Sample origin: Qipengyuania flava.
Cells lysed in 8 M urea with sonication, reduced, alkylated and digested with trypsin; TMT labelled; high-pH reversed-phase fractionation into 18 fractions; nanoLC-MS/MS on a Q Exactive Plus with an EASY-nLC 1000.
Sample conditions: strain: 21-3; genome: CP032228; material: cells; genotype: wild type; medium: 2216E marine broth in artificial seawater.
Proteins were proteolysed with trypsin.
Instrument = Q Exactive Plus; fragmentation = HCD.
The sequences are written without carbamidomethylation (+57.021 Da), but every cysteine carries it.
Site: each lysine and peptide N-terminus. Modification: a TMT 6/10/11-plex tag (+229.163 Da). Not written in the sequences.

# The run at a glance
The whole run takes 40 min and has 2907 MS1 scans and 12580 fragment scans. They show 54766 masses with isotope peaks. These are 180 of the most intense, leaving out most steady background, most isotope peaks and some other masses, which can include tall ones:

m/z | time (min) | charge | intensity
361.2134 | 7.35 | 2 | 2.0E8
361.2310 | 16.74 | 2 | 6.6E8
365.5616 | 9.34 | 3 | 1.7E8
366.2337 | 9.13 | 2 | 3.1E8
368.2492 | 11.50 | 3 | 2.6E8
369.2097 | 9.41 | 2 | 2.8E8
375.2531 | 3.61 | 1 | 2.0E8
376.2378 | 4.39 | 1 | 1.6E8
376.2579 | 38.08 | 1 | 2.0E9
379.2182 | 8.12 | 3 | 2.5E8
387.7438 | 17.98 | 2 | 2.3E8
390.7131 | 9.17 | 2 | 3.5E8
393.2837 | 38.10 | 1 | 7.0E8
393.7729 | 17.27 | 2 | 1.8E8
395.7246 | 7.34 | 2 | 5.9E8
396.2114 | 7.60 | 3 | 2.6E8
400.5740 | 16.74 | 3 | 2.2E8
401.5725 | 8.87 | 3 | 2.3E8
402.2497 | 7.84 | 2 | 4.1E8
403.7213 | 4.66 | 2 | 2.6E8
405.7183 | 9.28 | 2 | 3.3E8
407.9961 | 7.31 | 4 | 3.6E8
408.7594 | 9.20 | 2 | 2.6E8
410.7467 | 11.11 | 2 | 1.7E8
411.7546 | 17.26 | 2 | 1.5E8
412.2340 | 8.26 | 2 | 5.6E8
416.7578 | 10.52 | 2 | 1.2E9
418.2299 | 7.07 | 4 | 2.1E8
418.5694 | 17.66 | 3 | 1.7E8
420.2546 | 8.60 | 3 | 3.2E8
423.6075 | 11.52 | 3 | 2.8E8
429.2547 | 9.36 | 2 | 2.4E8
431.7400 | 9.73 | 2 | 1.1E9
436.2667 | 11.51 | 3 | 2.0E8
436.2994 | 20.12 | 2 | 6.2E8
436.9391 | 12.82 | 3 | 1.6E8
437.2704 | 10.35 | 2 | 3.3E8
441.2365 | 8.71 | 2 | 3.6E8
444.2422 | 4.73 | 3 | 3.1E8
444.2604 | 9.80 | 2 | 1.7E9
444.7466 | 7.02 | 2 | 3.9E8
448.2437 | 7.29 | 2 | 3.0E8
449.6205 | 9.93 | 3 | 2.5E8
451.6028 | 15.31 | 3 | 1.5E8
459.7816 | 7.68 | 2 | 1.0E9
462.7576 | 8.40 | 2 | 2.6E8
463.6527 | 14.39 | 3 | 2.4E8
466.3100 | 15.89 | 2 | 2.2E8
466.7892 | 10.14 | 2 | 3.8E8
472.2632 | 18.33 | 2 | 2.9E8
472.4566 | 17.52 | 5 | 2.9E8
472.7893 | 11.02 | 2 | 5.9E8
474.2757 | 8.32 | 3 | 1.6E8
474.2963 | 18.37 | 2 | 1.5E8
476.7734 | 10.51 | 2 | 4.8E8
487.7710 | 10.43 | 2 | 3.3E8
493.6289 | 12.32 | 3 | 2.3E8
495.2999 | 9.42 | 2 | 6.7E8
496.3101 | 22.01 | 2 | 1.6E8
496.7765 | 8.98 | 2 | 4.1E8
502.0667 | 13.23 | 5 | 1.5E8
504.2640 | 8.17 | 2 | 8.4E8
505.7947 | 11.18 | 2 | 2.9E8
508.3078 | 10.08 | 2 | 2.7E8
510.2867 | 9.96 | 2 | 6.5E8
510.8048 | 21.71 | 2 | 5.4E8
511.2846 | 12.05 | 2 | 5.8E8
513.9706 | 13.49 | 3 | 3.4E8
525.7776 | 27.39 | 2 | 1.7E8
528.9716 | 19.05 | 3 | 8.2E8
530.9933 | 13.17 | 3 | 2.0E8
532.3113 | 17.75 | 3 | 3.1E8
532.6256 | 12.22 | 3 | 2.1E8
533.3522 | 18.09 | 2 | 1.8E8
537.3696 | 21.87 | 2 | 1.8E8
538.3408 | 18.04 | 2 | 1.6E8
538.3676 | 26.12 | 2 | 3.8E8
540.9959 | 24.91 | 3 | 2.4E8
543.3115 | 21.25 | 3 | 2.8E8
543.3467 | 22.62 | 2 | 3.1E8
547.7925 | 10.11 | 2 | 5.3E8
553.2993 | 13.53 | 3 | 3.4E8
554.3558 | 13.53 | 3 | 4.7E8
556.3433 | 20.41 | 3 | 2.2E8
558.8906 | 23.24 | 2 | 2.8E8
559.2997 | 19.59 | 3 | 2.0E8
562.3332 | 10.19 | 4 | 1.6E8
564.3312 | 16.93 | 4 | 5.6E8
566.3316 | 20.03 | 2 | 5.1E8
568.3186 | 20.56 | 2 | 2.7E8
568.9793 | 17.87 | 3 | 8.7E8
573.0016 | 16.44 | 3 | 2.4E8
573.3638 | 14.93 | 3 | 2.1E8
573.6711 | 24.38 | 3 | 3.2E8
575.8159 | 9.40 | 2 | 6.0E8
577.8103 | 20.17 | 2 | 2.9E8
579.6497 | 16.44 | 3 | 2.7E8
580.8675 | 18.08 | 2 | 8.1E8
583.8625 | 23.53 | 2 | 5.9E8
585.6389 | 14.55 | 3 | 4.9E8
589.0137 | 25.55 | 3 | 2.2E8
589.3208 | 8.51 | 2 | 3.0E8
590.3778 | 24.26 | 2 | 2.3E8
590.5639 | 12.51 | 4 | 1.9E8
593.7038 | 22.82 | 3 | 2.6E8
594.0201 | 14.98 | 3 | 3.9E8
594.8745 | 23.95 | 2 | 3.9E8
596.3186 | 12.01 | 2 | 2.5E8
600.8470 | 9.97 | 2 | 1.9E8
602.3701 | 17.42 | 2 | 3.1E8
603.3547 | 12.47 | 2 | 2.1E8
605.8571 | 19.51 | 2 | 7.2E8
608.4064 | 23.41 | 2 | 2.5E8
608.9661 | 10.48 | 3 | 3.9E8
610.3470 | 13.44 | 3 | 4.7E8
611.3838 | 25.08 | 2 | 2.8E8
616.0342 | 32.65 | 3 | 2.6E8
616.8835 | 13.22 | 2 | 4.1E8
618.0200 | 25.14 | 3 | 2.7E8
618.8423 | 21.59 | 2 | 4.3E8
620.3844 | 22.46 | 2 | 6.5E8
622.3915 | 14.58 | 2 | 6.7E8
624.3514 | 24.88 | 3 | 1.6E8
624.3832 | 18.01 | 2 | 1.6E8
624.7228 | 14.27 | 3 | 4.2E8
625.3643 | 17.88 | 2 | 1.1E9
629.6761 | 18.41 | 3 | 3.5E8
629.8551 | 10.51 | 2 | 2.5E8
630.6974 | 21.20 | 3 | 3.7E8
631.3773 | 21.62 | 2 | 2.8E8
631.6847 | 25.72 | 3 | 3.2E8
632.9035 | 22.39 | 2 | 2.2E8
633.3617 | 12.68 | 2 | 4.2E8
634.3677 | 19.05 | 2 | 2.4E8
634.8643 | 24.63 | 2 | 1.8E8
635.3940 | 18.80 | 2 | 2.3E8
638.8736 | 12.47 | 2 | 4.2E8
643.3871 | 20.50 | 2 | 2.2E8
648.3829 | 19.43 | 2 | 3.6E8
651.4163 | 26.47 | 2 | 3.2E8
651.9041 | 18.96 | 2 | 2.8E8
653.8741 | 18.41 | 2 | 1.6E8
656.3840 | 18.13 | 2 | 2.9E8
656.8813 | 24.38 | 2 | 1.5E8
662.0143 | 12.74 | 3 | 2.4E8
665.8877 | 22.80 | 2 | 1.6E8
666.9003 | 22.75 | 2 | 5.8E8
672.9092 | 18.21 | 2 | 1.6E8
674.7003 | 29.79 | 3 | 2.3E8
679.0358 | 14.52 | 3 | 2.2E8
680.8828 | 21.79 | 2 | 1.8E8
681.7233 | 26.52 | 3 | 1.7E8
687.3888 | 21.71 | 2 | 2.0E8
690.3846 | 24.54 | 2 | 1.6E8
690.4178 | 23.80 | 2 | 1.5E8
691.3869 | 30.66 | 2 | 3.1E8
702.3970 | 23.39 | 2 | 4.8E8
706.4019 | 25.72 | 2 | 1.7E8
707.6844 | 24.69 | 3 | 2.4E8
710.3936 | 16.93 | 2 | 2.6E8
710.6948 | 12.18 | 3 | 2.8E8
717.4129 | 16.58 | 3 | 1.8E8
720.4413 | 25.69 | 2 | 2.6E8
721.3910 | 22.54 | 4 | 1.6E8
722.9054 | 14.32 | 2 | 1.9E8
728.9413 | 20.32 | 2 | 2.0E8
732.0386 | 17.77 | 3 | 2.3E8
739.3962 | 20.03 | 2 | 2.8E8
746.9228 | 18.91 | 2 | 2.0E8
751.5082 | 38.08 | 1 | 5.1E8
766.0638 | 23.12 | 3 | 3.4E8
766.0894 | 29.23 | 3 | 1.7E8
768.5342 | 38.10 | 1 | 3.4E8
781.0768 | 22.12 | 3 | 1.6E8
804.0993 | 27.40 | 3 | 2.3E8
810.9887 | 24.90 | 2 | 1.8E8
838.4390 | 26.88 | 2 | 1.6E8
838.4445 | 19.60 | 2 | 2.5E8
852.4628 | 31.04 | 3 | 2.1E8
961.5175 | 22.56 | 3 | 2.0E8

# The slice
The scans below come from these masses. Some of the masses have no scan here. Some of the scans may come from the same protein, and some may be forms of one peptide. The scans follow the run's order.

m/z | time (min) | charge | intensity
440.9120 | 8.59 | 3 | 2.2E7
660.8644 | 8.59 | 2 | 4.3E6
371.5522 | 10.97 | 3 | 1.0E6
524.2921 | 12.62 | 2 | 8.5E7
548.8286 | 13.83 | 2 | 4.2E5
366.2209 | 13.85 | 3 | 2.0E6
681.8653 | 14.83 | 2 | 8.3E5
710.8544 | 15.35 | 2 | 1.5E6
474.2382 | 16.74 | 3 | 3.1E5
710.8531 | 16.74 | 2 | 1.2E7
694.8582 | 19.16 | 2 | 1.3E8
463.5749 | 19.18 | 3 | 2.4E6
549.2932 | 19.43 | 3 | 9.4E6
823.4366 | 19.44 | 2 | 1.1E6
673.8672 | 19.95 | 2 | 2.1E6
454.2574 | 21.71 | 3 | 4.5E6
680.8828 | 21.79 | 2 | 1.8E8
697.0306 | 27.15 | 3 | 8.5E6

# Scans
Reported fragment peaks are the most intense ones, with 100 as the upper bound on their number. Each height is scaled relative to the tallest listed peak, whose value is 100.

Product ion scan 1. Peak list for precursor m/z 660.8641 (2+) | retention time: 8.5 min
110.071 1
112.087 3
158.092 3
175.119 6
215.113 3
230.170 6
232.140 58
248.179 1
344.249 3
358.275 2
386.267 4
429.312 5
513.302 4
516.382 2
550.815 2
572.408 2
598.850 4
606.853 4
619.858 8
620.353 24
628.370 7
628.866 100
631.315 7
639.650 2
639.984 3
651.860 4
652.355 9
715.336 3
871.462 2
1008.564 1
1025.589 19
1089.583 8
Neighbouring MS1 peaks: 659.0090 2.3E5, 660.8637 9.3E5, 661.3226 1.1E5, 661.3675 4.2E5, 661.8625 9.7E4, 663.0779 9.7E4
Annotation:
y1 175.12
y2 232.14
b1 386.27
b8 1089.58
y1-NH3 158.09
y2-NH3 215.11
y9-CH4SO 871.46
b8-CH4SO 1025.59
a1 358.28
a3 572.41
p-CH4SO++ 628.87
p-H2O++ 651.86
p-NH3++ 652.36
Imm-R-NH3 112.09
intact tag 230.17
Suggested sequence: RLTM(+15.99)GVADGR [probable]
Protein: 3-hydroxyacyl-[acyl-carrier-protein] dehydratase FabA (fabA, A0A222EUG5, Qipengyuania flava)

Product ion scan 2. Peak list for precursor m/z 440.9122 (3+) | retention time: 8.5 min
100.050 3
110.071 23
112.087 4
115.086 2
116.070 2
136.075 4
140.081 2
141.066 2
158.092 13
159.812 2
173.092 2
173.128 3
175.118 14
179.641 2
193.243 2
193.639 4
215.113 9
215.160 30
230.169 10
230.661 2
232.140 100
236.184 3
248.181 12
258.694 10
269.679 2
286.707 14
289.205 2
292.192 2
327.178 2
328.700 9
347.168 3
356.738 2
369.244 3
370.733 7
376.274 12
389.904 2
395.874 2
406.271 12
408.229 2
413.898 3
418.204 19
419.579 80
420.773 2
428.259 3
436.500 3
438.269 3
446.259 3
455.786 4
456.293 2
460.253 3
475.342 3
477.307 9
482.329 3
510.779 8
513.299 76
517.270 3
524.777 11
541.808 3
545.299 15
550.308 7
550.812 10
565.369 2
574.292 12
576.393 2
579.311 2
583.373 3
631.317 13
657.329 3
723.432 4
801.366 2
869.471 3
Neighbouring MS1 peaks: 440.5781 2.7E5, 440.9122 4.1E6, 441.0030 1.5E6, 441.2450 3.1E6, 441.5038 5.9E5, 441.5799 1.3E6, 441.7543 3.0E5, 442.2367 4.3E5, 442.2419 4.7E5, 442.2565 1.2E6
Annotation:
y1 175.12
y2 232.14
y3 347.17
y4 418.20
y5 517.27
y6 574.29
b1++ 193.64
b8++ 545.30
y1-NH3 158.09
y2-NH3 215.11
y7-CH4SO 657.33
b2-NH3 482.33
b3-NH3 583.37
b3-NH3++ 292.19
p-CH4SO+++ 419.58
Imm-R-NH3 112.09
intact tag 230.17
Suggested sequence: RLTM(+15.99)GVADGR [secure]
Protein: 3-hydroxyacyl-[acyl-carrier-protein] dehydratase FabA (fabA, A0A222EUG5, Qipengyuania flava)

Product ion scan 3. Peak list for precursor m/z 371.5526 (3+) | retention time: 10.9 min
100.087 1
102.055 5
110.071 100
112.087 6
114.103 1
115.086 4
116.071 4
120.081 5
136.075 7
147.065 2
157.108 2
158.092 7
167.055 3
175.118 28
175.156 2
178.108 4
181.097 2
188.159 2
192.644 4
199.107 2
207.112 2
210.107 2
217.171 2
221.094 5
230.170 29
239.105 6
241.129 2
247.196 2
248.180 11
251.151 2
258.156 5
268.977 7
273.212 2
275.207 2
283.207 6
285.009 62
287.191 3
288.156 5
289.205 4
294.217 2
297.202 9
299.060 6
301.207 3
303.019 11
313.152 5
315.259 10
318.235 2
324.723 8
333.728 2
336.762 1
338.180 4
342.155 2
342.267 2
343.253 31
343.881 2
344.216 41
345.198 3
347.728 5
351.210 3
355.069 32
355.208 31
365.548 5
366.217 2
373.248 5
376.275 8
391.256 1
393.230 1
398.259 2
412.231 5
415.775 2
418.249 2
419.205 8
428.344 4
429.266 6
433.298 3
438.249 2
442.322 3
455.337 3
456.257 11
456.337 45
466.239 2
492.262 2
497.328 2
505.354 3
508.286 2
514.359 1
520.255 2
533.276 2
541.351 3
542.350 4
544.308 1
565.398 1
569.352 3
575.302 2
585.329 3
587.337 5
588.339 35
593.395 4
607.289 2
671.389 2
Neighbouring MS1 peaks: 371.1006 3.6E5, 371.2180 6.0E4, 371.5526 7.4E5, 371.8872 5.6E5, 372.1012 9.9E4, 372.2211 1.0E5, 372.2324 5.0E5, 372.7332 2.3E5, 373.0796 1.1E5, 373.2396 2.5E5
Annotation:
y1 175.12
y3 419.21
y3++ 210.11
y4 520.26
b1 343.25
b2 456.34
b3 593.40
b3++ 297.20
b4++ 347.73
y1-H2O 157.11
y1-NH3 158.09
y2-CH4SO 258.16
y3-CH4SO 355.21
y3-CH4SO++ 178.11
y4-CH4SO 456.26
a1 315.26
a2 428.34
a3 565.40
p-H2O+++ 365.55
Imm-H 110.07
Imm-R-NH3 112.09
intact tag 230.17
Suggested sequence: ILHTPM(+15.99)R [probable]
Protein: Inorganic pyrophosphatase (ppa, A0A222ESJ2, Qipengyuania flava)

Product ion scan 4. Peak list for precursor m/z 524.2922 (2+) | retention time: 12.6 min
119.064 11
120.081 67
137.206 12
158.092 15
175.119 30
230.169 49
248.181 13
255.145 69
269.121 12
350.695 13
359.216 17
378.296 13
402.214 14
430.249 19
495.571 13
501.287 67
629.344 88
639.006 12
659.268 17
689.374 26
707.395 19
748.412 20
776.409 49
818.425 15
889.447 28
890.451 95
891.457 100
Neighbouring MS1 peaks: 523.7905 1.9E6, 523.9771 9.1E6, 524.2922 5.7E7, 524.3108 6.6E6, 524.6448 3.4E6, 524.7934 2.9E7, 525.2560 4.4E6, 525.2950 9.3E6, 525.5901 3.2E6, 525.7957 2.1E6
Annotation:
y1 175.12
y6 689.37
b1 359.22
b2 430.25
b3 501.29
b4 629.34
b5 776.41
y1-NH3 158.09
y2-NH3 255.15
y3-NH3 402.21
Imm-F 120.08
intact tag 230.17
Suggested sequence: EAAQFPR [secure]
Protein: Arginine--tRNA ligase (argS, A0A3T1CGZ1, Qipengyuania flava)

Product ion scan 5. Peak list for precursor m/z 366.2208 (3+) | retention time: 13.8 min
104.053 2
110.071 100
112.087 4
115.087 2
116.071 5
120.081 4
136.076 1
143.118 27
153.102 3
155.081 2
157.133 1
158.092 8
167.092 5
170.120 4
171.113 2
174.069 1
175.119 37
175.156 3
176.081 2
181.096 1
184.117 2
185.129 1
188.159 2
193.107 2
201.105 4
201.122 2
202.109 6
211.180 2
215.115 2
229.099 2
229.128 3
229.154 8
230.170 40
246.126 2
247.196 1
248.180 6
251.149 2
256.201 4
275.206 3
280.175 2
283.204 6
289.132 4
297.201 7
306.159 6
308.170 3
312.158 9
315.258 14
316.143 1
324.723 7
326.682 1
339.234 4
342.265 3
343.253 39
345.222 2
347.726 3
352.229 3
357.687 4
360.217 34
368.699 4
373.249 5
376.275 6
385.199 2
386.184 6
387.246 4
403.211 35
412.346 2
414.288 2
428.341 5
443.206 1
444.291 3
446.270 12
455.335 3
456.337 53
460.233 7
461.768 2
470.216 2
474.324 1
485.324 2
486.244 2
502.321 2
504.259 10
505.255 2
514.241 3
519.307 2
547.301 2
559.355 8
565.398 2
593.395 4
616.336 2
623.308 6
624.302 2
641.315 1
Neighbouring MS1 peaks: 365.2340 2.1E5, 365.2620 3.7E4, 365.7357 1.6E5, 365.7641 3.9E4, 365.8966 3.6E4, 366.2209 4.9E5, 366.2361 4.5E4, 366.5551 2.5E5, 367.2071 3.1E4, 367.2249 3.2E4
Against scan 3, the neutral mass is about 16.00 Da lighter. Shared peaks include scan 3's b1, b2, b3, b3++, b4++ and y1. Shifted by that mass, divided by the ion's charge: that scan's y3 to 403.21, y3++ to 202.11, y4 to 504.26.
Annotation:
y1 175.12
y2 306.16
y3 403.21
y3++ 202.11
y4 504.26
y5 641.32
b1 343.25
b2 456.34
b3 593.40
b3++ 297.20
b4++ 347.73
b6++ 461.77
y1-NH3 158.09
y2-NH3 289.13
y3-H2O 385.20
y3-NH3 386.18
y4-H2O 486.24
y5-H2O 623.31
y5-H2O++ 312.16
y6-H2O++ 368.70
b5-H2O++ 387.25
a1 315.26
a2 428.34
a3 565.40
p-H2O+++ 360.22
PM-CO internal 201.11
PM internal 229.10
LH internal 251.15
Imm-M 104.05
Imm-H 110.07
Imm-R-NH3 112.09
intact tag 230.17
Suggested sequence: ILHTPMR [secure]
Protein: Inorganic pyrophosphatase (ppa, A0A222ESJ2, Qipengyuania flava)

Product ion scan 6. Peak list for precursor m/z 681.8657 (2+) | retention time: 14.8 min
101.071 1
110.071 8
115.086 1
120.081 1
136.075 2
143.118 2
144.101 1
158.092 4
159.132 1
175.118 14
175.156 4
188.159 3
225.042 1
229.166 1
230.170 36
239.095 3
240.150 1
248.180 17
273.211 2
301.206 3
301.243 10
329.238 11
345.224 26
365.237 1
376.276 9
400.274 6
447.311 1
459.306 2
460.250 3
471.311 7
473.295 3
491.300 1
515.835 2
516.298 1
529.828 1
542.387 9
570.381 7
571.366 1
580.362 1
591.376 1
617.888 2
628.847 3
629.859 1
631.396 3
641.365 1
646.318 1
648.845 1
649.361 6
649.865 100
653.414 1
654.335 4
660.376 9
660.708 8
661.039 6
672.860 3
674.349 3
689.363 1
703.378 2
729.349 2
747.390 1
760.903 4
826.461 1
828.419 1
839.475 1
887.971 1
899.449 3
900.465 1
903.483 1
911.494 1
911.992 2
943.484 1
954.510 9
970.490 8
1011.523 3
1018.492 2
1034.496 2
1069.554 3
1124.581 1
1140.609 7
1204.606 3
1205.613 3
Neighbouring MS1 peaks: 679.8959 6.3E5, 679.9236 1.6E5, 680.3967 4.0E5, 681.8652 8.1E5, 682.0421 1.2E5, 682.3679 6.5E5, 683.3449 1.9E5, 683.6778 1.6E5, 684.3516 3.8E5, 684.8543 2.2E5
Annotation:
y1 175.12
y3 345.22
y4 460.25
y6 646.32
y10 1034.50
b1 329.24
b2 400.27
b3 471.31
b4 570.38
b7 903.48
y1-NH3 158.09
y7-CH4SO 729.35
y8-CH4SO 828.42
y10-CH4SO 970.49
b5-CH4SO 653.41
b7-CH4SO 839.48
b8-CH4SO 954.51
b9-CH4SO 1011.52
a1 301.24
a4 542.39
p-CH4SO++ 649.87
p-H2O++ 672.86
intact tag 230.17
Suggested sequence: VAAVM(+15.99)GEDGLR [secure]
Protein: Porin (D0Y83_03965, A0A5P6N954, Qipengyuania flava)

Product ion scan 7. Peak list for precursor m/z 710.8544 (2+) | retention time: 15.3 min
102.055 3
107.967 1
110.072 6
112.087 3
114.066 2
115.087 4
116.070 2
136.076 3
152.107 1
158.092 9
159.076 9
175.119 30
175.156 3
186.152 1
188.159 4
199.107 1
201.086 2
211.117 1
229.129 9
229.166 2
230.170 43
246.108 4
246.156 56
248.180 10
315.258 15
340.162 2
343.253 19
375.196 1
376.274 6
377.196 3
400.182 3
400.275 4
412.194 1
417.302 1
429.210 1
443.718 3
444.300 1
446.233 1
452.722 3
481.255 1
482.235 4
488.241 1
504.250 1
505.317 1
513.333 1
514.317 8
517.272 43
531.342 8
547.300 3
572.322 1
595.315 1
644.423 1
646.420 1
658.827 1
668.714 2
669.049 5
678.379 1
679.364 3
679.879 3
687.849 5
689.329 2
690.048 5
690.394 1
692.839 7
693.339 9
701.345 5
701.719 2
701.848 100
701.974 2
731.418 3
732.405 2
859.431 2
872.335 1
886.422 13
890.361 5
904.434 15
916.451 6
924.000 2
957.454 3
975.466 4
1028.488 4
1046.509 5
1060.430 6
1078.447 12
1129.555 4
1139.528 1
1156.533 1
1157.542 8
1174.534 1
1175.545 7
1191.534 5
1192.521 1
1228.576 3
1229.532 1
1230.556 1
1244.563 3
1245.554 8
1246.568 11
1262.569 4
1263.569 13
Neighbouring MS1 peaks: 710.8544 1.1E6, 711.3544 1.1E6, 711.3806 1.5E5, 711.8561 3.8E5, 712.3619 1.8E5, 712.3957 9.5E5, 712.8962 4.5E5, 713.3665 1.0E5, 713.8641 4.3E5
Annotation:
y1 175.12
y2 246.16
y3 375.20
y4 446.23
y5 517.27
y10 1078.45
b1 343.25
b2 400.28
b3 514.32
b6 904.43
b7 975.47
b8 1046.51
b9 1175.55
y1-NH3 158.09
y2-NH3 229.13
y4-NH3 429.21
y8-NH3 890.36
b6-H2O 886.42
b7-H2O 957.45
b8-H2O 1028.49
b9-H2O 1157.54
b10-H2O 1228.58
a1 315.26
p-H2O++ 701.85
AE internal 201.09
Imm-E 102.06
Imm-R-NH3 112.09
intact tag 230.17
Suggested sequence: IGNW(+31.99)GDAAEAR [probable]
Protein: Inorganic pyrophosphatase (ppa, A0A222ESJ2, Qipengyuania flava)

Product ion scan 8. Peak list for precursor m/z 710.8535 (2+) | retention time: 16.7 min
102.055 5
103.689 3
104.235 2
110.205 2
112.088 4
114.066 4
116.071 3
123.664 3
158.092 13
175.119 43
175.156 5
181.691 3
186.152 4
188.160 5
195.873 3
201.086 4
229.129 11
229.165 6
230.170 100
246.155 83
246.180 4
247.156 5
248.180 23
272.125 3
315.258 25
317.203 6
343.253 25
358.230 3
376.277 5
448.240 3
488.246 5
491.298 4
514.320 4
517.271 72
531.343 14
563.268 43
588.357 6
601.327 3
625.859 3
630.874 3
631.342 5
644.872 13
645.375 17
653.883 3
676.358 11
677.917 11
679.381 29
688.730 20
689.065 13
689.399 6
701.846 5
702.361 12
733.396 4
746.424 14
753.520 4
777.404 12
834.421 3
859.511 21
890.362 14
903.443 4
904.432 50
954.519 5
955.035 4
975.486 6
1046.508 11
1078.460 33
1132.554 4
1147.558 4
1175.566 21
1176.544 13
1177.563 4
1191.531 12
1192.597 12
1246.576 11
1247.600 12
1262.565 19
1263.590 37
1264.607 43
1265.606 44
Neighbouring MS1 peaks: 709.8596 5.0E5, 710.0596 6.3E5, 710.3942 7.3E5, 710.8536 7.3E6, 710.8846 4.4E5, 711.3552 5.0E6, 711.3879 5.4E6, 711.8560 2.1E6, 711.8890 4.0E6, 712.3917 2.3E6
The same precursor as scan 7. Shared peaks include scan 7's b6, b7, b8, b9, y1, y2, y5 and y10.
Annotation:
y1 175.12
y2 246.16
y5 517.27
y10 1078.46
b1 343.25
b3 514.32
b6 904.43
b7 975.49
b8 1046.51
b9 1175.57
b10 1246.58
y1-NH3 158.09
y2-NH3 229.13
y8-NH3 890.36
a1 315.26
a9 1147.56
p-H2O++ 701.85
AAE internal 272.13
Imm-E 102.06
Imm-R-NH3 112.09
intact tag 230.17
Suggested sequence: IGNW(+31.99)GDAAEAR [probable]
Protein: Inorganic pyrophosphatase (ppa, A0A222ESJ2, Qipengyuania flava)

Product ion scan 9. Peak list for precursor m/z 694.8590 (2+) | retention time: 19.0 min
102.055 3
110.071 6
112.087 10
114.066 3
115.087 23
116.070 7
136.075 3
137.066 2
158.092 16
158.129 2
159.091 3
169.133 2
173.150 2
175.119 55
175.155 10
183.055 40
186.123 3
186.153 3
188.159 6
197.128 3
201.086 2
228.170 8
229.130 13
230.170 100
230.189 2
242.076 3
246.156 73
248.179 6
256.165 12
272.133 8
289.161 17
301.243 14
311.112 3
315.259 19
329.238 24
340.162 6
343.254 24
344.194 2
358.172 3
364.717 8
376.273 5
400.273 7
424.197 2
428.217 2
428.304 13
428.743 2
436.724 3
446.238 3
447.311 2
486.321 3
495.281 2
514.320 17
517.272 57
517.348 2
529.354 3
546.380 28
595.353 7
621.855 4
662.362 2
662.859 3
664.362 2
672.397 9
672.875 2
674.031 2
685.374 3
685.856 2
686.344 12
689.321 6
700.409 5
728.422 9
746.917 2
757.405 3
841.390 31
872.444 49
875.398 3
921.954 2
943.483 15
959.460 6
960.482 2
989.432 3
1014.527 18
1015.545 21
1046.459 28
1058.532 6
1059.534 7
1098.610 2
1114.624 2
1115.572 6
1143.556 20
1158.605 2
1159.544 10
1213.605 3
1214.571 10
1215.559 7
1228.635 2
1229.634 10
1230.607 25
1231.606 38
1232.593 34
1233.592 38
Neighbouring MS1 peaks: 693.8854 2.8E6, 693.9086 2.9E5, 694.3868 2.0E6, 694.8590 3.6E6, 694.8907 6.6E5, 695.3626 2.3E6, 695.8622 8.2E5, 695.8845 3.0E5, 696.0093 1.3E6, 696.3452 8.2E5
Against scan 8, this peptide measures about 31.99 Da lighter. Shared peaks include scan 8's b1, b3, y1, y2 and y5. Moved by the same mass: scan 8's b6 to 872.44, b7 to 943.48, b8 to 1014.53, b9 to 1143.56, y10 to 1046.46.
Annotation:
y1 175.12
y2 246.16
y4 446.24
y5 517.27
y7 689.32
y8 875.40
y9 989.43
y10 1046.46
b1 343.25
b2 400.27
b3 514.32
b4 700.41
b5 757.41
b6 872.44
b7 943.48
b8 1014.53
b9 1143.56
y1-NH3 158.09
y2-NH3 229.13
y3-NH3 358.17
y4-H2O 428.22
a1 315.26
a3 486.32
a4 672.40
a9 1115.57
p-H2O++ 685.86
p-NH3++ 686.34
Imm-E 102.06
Imm-R-NH3 112.09
Imm-W 159.09
intact tag 230.17
Suggested sequence: IGNWGDAAEAR [secure]
Protein: Inorganic pyrophosphatase (ppa, A0A222ESJ2, Qipengyuania flava)

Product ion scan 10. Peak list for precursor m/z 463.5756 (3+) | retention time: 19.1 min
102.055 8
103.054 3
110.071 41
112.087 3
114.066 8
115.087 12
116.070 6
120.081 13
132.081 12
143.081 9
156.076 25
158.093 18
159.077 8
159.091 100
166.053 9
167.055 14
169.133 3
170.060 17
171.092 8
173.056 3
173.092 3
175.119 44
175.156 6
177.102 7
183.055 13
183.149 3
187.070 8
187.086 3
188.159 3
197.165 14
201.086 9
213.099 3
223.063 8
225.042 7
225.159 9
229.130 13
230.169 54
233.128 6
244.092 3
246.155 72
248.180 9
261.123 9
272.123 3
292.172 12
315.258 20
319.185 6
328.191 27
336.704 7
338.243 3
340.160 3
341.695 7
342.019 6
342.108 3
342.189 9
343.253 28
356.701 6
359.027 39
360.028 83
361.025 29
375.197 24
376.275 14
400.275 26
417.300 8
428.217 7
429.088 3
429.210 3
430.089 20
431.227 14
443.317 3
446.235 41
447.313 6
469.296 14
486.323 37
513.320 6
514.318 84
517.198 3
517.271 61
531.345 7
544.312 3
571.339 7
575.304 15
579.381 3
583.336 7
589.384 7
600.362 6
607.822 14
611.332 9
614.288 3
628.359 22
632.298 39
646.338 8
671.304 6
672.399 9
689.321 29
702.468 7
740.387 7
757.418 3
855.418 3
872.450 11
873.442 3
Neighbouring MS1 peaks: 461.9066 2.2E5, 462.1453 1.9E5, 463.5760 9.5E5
Same neutral mass as scan 9, at another charge and at about the same time. The peaks in common include scan 9's b3, b5, b6, y1, y2, y4, y5 and y7.
Annotation:
y1 175.12
y2 246.16
y3 375.20
y4 446.24
y5 517.27
y6 632.30
y7 689.32
b1 343.25
b2 400.28
b3 514.32
b5 757.42
b6 872.45
y1-NH3 158.09
y2-NH3 229.13
y4-NH3 429.21
y6-H2O 614.29
y7-H2O 671.30
b5-NH3 740.39
b6-NH3 855.42
a1 315.26
a3 486.32
AA-CO internal 115.09
AA internal 143.08
DA-CO internal 159.08
GD internal 173.06
AE-CO internal 173.09
DA internal 187.07
AE internal 201.09
GDA internal 244.09
AAE internal 272.12
Imm-E 102.06
Imm-R-NH3 112.09
Imm-W 159.09
intact tag 230.17
Suggested sequence: IGNWGDAAEAR [secure]
Protein: Inorganic pyrophosphatase (ppa, A0A222ESJ2, Qipengyuania flava)

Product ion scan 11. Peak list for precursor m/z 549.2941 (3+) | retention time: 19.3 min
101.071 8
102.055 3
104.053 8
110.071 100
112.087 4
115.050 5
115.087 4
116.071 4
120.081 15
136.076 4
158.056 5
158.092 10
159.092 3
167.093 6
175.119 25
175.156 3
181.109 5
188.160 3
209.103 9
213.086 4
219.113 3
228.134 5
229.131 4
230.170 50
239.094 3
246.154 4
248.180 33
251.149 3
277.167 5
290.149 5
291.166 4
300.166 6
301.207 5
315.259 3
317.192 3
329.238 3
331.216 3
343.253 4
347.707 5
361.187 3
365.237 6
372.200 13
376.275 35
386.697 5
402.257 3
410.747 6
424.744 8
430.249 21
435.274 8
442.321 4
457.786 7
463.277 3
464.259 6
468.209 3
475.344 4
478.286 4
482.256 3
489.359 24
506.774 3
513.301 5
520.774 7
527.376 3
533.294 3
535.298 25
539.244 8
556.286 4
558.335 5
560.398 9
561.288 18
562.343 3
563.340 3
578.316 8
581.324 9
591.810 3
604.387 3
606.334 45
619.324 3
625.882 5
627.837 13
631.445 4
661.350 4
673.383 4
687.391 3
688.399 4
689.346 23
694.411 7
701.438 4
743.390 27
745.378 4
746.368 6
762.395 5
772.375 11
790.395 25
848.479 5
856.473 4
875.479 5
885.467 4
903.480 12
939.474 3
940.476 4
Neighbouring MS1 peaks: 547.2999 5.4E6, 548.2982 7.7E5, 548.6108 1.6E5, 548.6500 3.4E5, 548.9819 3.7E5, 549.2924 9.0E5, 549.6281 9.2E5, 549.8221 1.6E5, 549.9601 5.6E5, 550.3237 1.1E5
Annotation:
y1 175.12
y2 246.15
y3 317.19
y4 464.26
y5 535.30
y6 606.33
y7 743.39
y7++ 372.20
y8 856.47
b1 301.21
b2 430.25
b3 561.29
b4 689.35
b5 790.40
b6 903.48
b7++ 520.77
b8++ 556.29
b9++ 591.81
y1-NH3 158.09
y2-NH3 229.13
y3-NH3 300.17
b5-H2O 772.38
b6-H2O 885.47
a2 402.26
a3 533.29
a4 661.35
a5 762.40
a6 875.48
HA-CO internal 181.11
HA internal 209.10
AF internal 219.11
LH internal 251.15
AAF internal 290.15
AAFA internal 361.19
Imm-Q 101.07
Imm-E 102.06
Imm-M 104.05
Imm-H 110.07
Imm-R-NH3 112.09
Imm-F 120.08
intact tag 230.17
Suggested sequence: AEMQTLHAAFAAR [secure]
Protein: Arginine--tRNA ligase (argS, A0A3T1CGZ1, Qipengyuania flava)

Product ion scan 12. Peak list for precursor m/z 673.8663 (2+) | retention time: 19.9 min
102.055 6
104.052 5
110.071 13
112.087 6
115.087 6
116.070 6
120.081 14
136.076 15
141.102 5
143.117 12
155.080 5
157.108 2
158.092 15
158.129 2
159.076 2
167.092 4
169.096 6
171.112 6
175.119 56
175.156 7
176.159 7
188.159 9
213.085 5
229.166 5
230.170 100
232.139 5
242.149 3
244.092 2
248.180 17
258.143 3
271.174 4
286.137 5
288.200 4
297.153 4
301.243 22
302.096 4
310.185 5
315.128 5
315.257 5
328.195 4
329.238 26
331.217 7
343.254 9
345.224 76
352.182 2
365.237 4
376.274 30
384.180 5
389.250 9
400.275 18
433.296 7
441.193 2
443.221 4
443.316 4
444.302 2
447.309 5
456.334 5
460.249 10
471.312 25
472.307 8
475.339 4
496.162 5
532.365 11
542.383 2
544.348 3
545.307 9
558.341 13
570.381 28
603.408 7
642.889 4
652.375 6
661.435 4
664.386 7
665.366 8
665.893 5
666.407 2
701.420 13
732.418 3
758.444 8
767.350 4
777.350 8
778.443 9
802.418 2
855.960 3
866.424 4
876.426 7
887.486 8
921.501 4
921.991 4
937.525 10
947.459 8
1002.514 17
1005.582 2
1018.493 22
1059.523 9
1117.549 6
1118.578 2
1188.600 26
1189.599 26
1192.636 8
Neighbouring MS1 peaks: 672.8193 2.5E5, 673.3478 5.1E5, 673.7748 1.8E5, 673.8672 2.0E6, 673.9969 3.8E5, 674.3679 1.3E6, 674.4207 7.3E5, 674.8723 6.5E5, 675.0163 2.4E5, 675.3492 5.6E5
Against scan 6, this peptide measures about 16.00 Da lighter. Recurring here: scan 6's b1, b2, b3, b4, y1, y3 and y4. Shifted by that mass: that scan's b7 to 887.49, y10 to 1018.49.
Annotation:
y1 175.12
y2 288.20
y3 345.22
y4 460.25
y7 777.35
y8 876.43
y9 947.46
y10 1018.49
b1 329.24
b2 400.28
b3 471.31
b4 570.38
b5 701.42
b6 758.44
b7 887.49
b8 1002.51
b9 1059.52
y1-H2O 157.11
y1-NH3 158.09
y2-NH3 271.17
y3-NH3 328.20
y4-NH3 443.22
a1 301.24
a3 443.32
a4 542.38
AV-CO internal 143.12
AV internal 171.11
AAV internal 242.15
DGL internal 286.14
GED internal 302.10
Imm-E 102.06
Imm-M 104.05
Imm-R-NH3 112.09
intact tag 230.17
Suggested sequence: VAAVMGEDGLR [secure]
Protein: Porin (D0Y83_03965, A0A5P6N954, Qipengyuania flava)

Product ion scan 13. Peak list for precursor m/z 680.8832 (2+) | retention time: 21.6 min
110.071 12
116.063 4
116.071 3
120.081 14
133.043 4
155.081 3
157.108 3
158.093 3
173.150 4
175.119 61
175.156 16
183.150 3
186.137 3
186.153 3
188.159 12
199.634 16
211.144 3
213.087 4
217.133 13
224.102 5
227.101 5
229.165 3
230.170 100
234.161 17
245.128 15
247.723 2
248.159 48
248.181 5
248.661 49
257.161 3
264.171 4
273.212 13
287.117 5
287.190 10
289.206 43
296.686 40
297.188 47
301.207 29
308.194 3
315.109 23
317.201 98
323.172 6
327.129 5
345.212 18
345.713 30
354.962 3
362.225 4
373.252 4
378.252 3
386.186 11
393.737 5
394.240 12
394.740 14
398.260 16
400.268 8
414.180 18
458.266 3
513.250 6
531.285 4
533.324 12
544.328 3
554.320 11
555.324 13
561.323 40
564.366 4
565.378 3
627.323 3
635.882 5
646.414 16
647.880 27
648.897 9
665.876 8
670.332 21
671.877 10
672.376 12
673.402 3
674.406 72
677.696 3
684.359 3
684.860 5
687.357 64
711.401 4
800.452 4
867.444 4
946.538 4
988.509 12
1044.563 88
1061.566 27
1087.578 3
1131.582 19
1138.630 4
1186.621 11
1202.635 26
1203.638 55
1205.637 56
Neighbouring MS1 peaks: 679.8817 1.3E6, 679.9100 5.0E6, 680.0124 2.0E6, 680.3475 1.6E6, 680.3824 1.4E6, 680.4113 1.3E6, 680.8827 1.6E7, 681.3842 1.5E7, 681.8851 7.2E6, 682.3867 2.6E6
Annotation:
y1 175.12
y3 373.25
y6 687.36
y9 1044.56
b1 317.20
b3 561.32
b4 674.41
b7 988.51
b8 1087.58
y1-H2O 157.11
y1-NH3 158.09
y2-NH3 257.16
y6-NH3 670.33
a1 289.21
a3 533.32
a4 646.41
p-H2O++ 671.88
PGC internal 315.11
PGCV internal 414.18
PGCVV internal 513.25
Imm-F 120.08
Imm-C(cam) 133.04
intact tag 230.17
p-H2O++ M+1 672.38
Suggested sequence: SPFIPGCVVR [secure]
Protein: Inorganic pyrophosphatase (ppa, A0A222ESJ2, Qipengyuania flava)

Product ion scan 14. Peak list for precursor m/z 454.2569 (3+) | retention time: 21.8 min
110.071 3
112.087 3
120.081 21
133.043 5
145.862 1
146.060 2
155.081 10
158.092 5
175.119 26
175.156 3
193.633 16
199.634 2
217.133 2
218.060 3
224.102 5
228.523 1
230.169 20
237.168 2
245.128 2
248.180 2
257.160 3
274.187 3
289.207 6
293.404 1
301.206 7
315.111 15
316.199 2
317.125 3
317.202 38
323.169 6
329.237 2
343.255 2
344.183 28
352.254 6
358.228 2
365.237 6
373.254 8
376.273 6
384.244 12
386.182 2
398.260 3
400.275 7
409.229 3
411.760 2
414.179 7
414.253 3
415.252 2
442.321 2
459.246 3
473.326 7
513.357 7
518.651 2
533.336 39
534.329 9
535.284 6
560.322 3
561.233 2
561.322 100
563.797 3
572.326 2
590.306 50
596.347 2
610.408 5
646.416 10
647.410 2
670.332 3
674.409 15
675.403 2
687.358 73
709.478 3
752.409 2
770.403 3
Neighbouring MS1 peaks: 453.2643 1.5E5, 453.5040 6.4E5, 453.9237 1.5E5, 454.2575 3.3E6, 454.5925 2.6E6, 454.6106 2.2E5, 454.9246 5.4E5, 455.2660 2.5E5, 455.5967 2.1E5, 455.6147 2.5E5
The same neutral mass as scan 13, at another charge and at about the same time. Recurring here: scan 13's b1, b3, b4, y1, y3 and y6.
Annotation:
y1 175.12
y2 274.19
y3 373.25
y5 590.31
y6 687.36
y6++ 344.18
b1 317.20
b2 414.25
b3 561.32
b4 674.41
y1-NH3 158.09
y2-NH3 257.16
y6-NH3 670.33
a1 289.21
PG internal 155.08
PF-CO internal 217.13
GC internal 218.06
PF internal 245.13
PGC internal 315.11
GCV internal 317.13
PGCV internal 414.18
Imm-R-NH3 112.09
Imm-F 120.08
Imm-C(cam) 133.04
intact tag 230.17
Suggested sequence: SPFIPGCVVR [secure]
Protein: Inorganic pyrophosphatase (ppa, A0A222ESJ2, Qipengyuania flava)

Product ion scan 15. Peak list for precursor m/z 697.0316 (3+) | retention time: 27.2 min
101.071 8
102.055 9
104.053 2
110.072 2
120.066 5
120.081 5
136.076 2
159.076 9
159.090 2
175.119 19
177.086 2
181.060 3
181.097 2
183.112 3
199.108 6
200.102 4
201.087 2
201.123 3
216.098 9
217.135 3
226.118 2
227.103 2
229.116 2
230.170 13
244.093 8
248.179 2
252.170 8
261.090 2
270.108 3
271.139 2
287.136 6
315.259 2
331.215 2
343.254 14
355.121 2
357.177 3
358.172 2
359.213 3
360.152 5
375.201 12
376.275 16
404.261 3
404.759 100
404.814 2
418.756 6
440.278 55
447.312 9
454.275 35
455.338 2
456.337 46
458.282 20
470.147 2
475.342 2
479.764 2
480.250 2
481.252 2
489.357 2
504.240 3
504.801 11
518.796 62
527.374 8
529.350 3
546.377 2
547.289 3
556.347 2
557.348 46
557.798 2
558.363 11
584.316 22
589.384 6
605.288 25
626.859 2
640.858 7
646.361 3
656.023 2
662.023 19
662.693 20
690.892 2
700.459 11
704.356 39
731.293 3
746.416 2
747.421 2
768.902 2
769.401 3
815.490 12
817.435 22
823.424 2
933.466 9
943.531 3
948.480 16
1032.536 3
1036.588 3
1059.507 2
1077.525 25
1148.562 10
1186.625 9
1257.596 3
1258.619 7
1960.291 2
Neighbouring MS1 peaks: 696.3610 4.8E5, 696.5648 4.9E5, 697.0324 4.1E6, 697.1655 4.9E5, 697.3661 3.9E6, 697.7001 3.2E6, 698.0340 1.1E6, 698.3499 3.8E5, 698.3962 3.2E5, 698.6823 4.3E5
Annotation: none
Suggested sequence: no confident match

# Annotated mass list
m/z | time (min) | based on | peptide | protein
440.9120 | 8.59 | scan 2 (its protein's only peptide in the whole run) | RLTM(+15.99)GVADGR | fabA (rests on one peptide)
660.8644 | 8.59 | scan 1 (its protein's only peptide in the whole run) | RLTM(+15.99)GVADGR | fabA (rests on one peptide)
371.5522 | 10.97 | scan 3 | ILHTPM(+15.99)R | ppa
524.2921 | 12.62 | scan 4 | EAAQFPR | argS
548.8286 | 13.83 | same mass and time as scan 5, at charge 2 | ILHTPMR | ppa
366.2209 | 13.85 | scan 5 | ILHTPMR | ppa
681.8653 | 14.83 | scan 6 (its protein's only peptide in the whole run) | VAAVM(+15.99)GEDGLR | Porin (A0A5P6N954) (rests on one peptide)
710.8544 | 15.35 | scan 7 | IGNW(+31.99)GDAAEAR | ppa
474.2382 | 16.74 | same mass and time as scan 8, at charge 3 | IGNW(+31.99)GDAAEAR | ppa
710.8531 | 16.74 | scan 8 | IGNW(+31.99)GDAAEAR | ppa
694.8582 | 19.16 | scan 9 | IGNWGDAAEAR | ppa
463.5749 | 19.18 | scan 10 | IGNWGDAAEAR | ppa
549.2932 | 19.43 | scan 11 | AEMQTLHAAFAAR | argS
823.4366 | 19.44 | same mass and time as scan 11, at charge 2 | AEMQTLHAAFAAR | argS
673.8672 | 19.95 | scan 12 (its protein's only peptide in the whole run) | VAAVMGEDGLR | Porin (A0A5P6N954) (rests on one peptide)
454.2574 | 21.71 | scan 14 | SPFIPGCVVR | ppa
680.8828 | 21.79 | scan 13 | SPFIPGCVVR | ppa
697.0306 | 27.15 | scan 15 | unknown | -

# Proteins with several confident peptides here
- Scans 3, 5, 7, 8, 9, 10, 13 and 14: 3 peptides of Inorganic pyrophosphatase (ppa, A0A222ESJ2, Qipengyuania flava). These scans cover residues 45-51, 78-87 and 153-163 of its 176 residues.
- Scans 4 and 11: 2 peptides of Arginine--tRNA ligase (argS, A0A3T1CGZ1, Qipengyuania flava). These scans cover residues 2-14 and 495-501 of its 579 residues.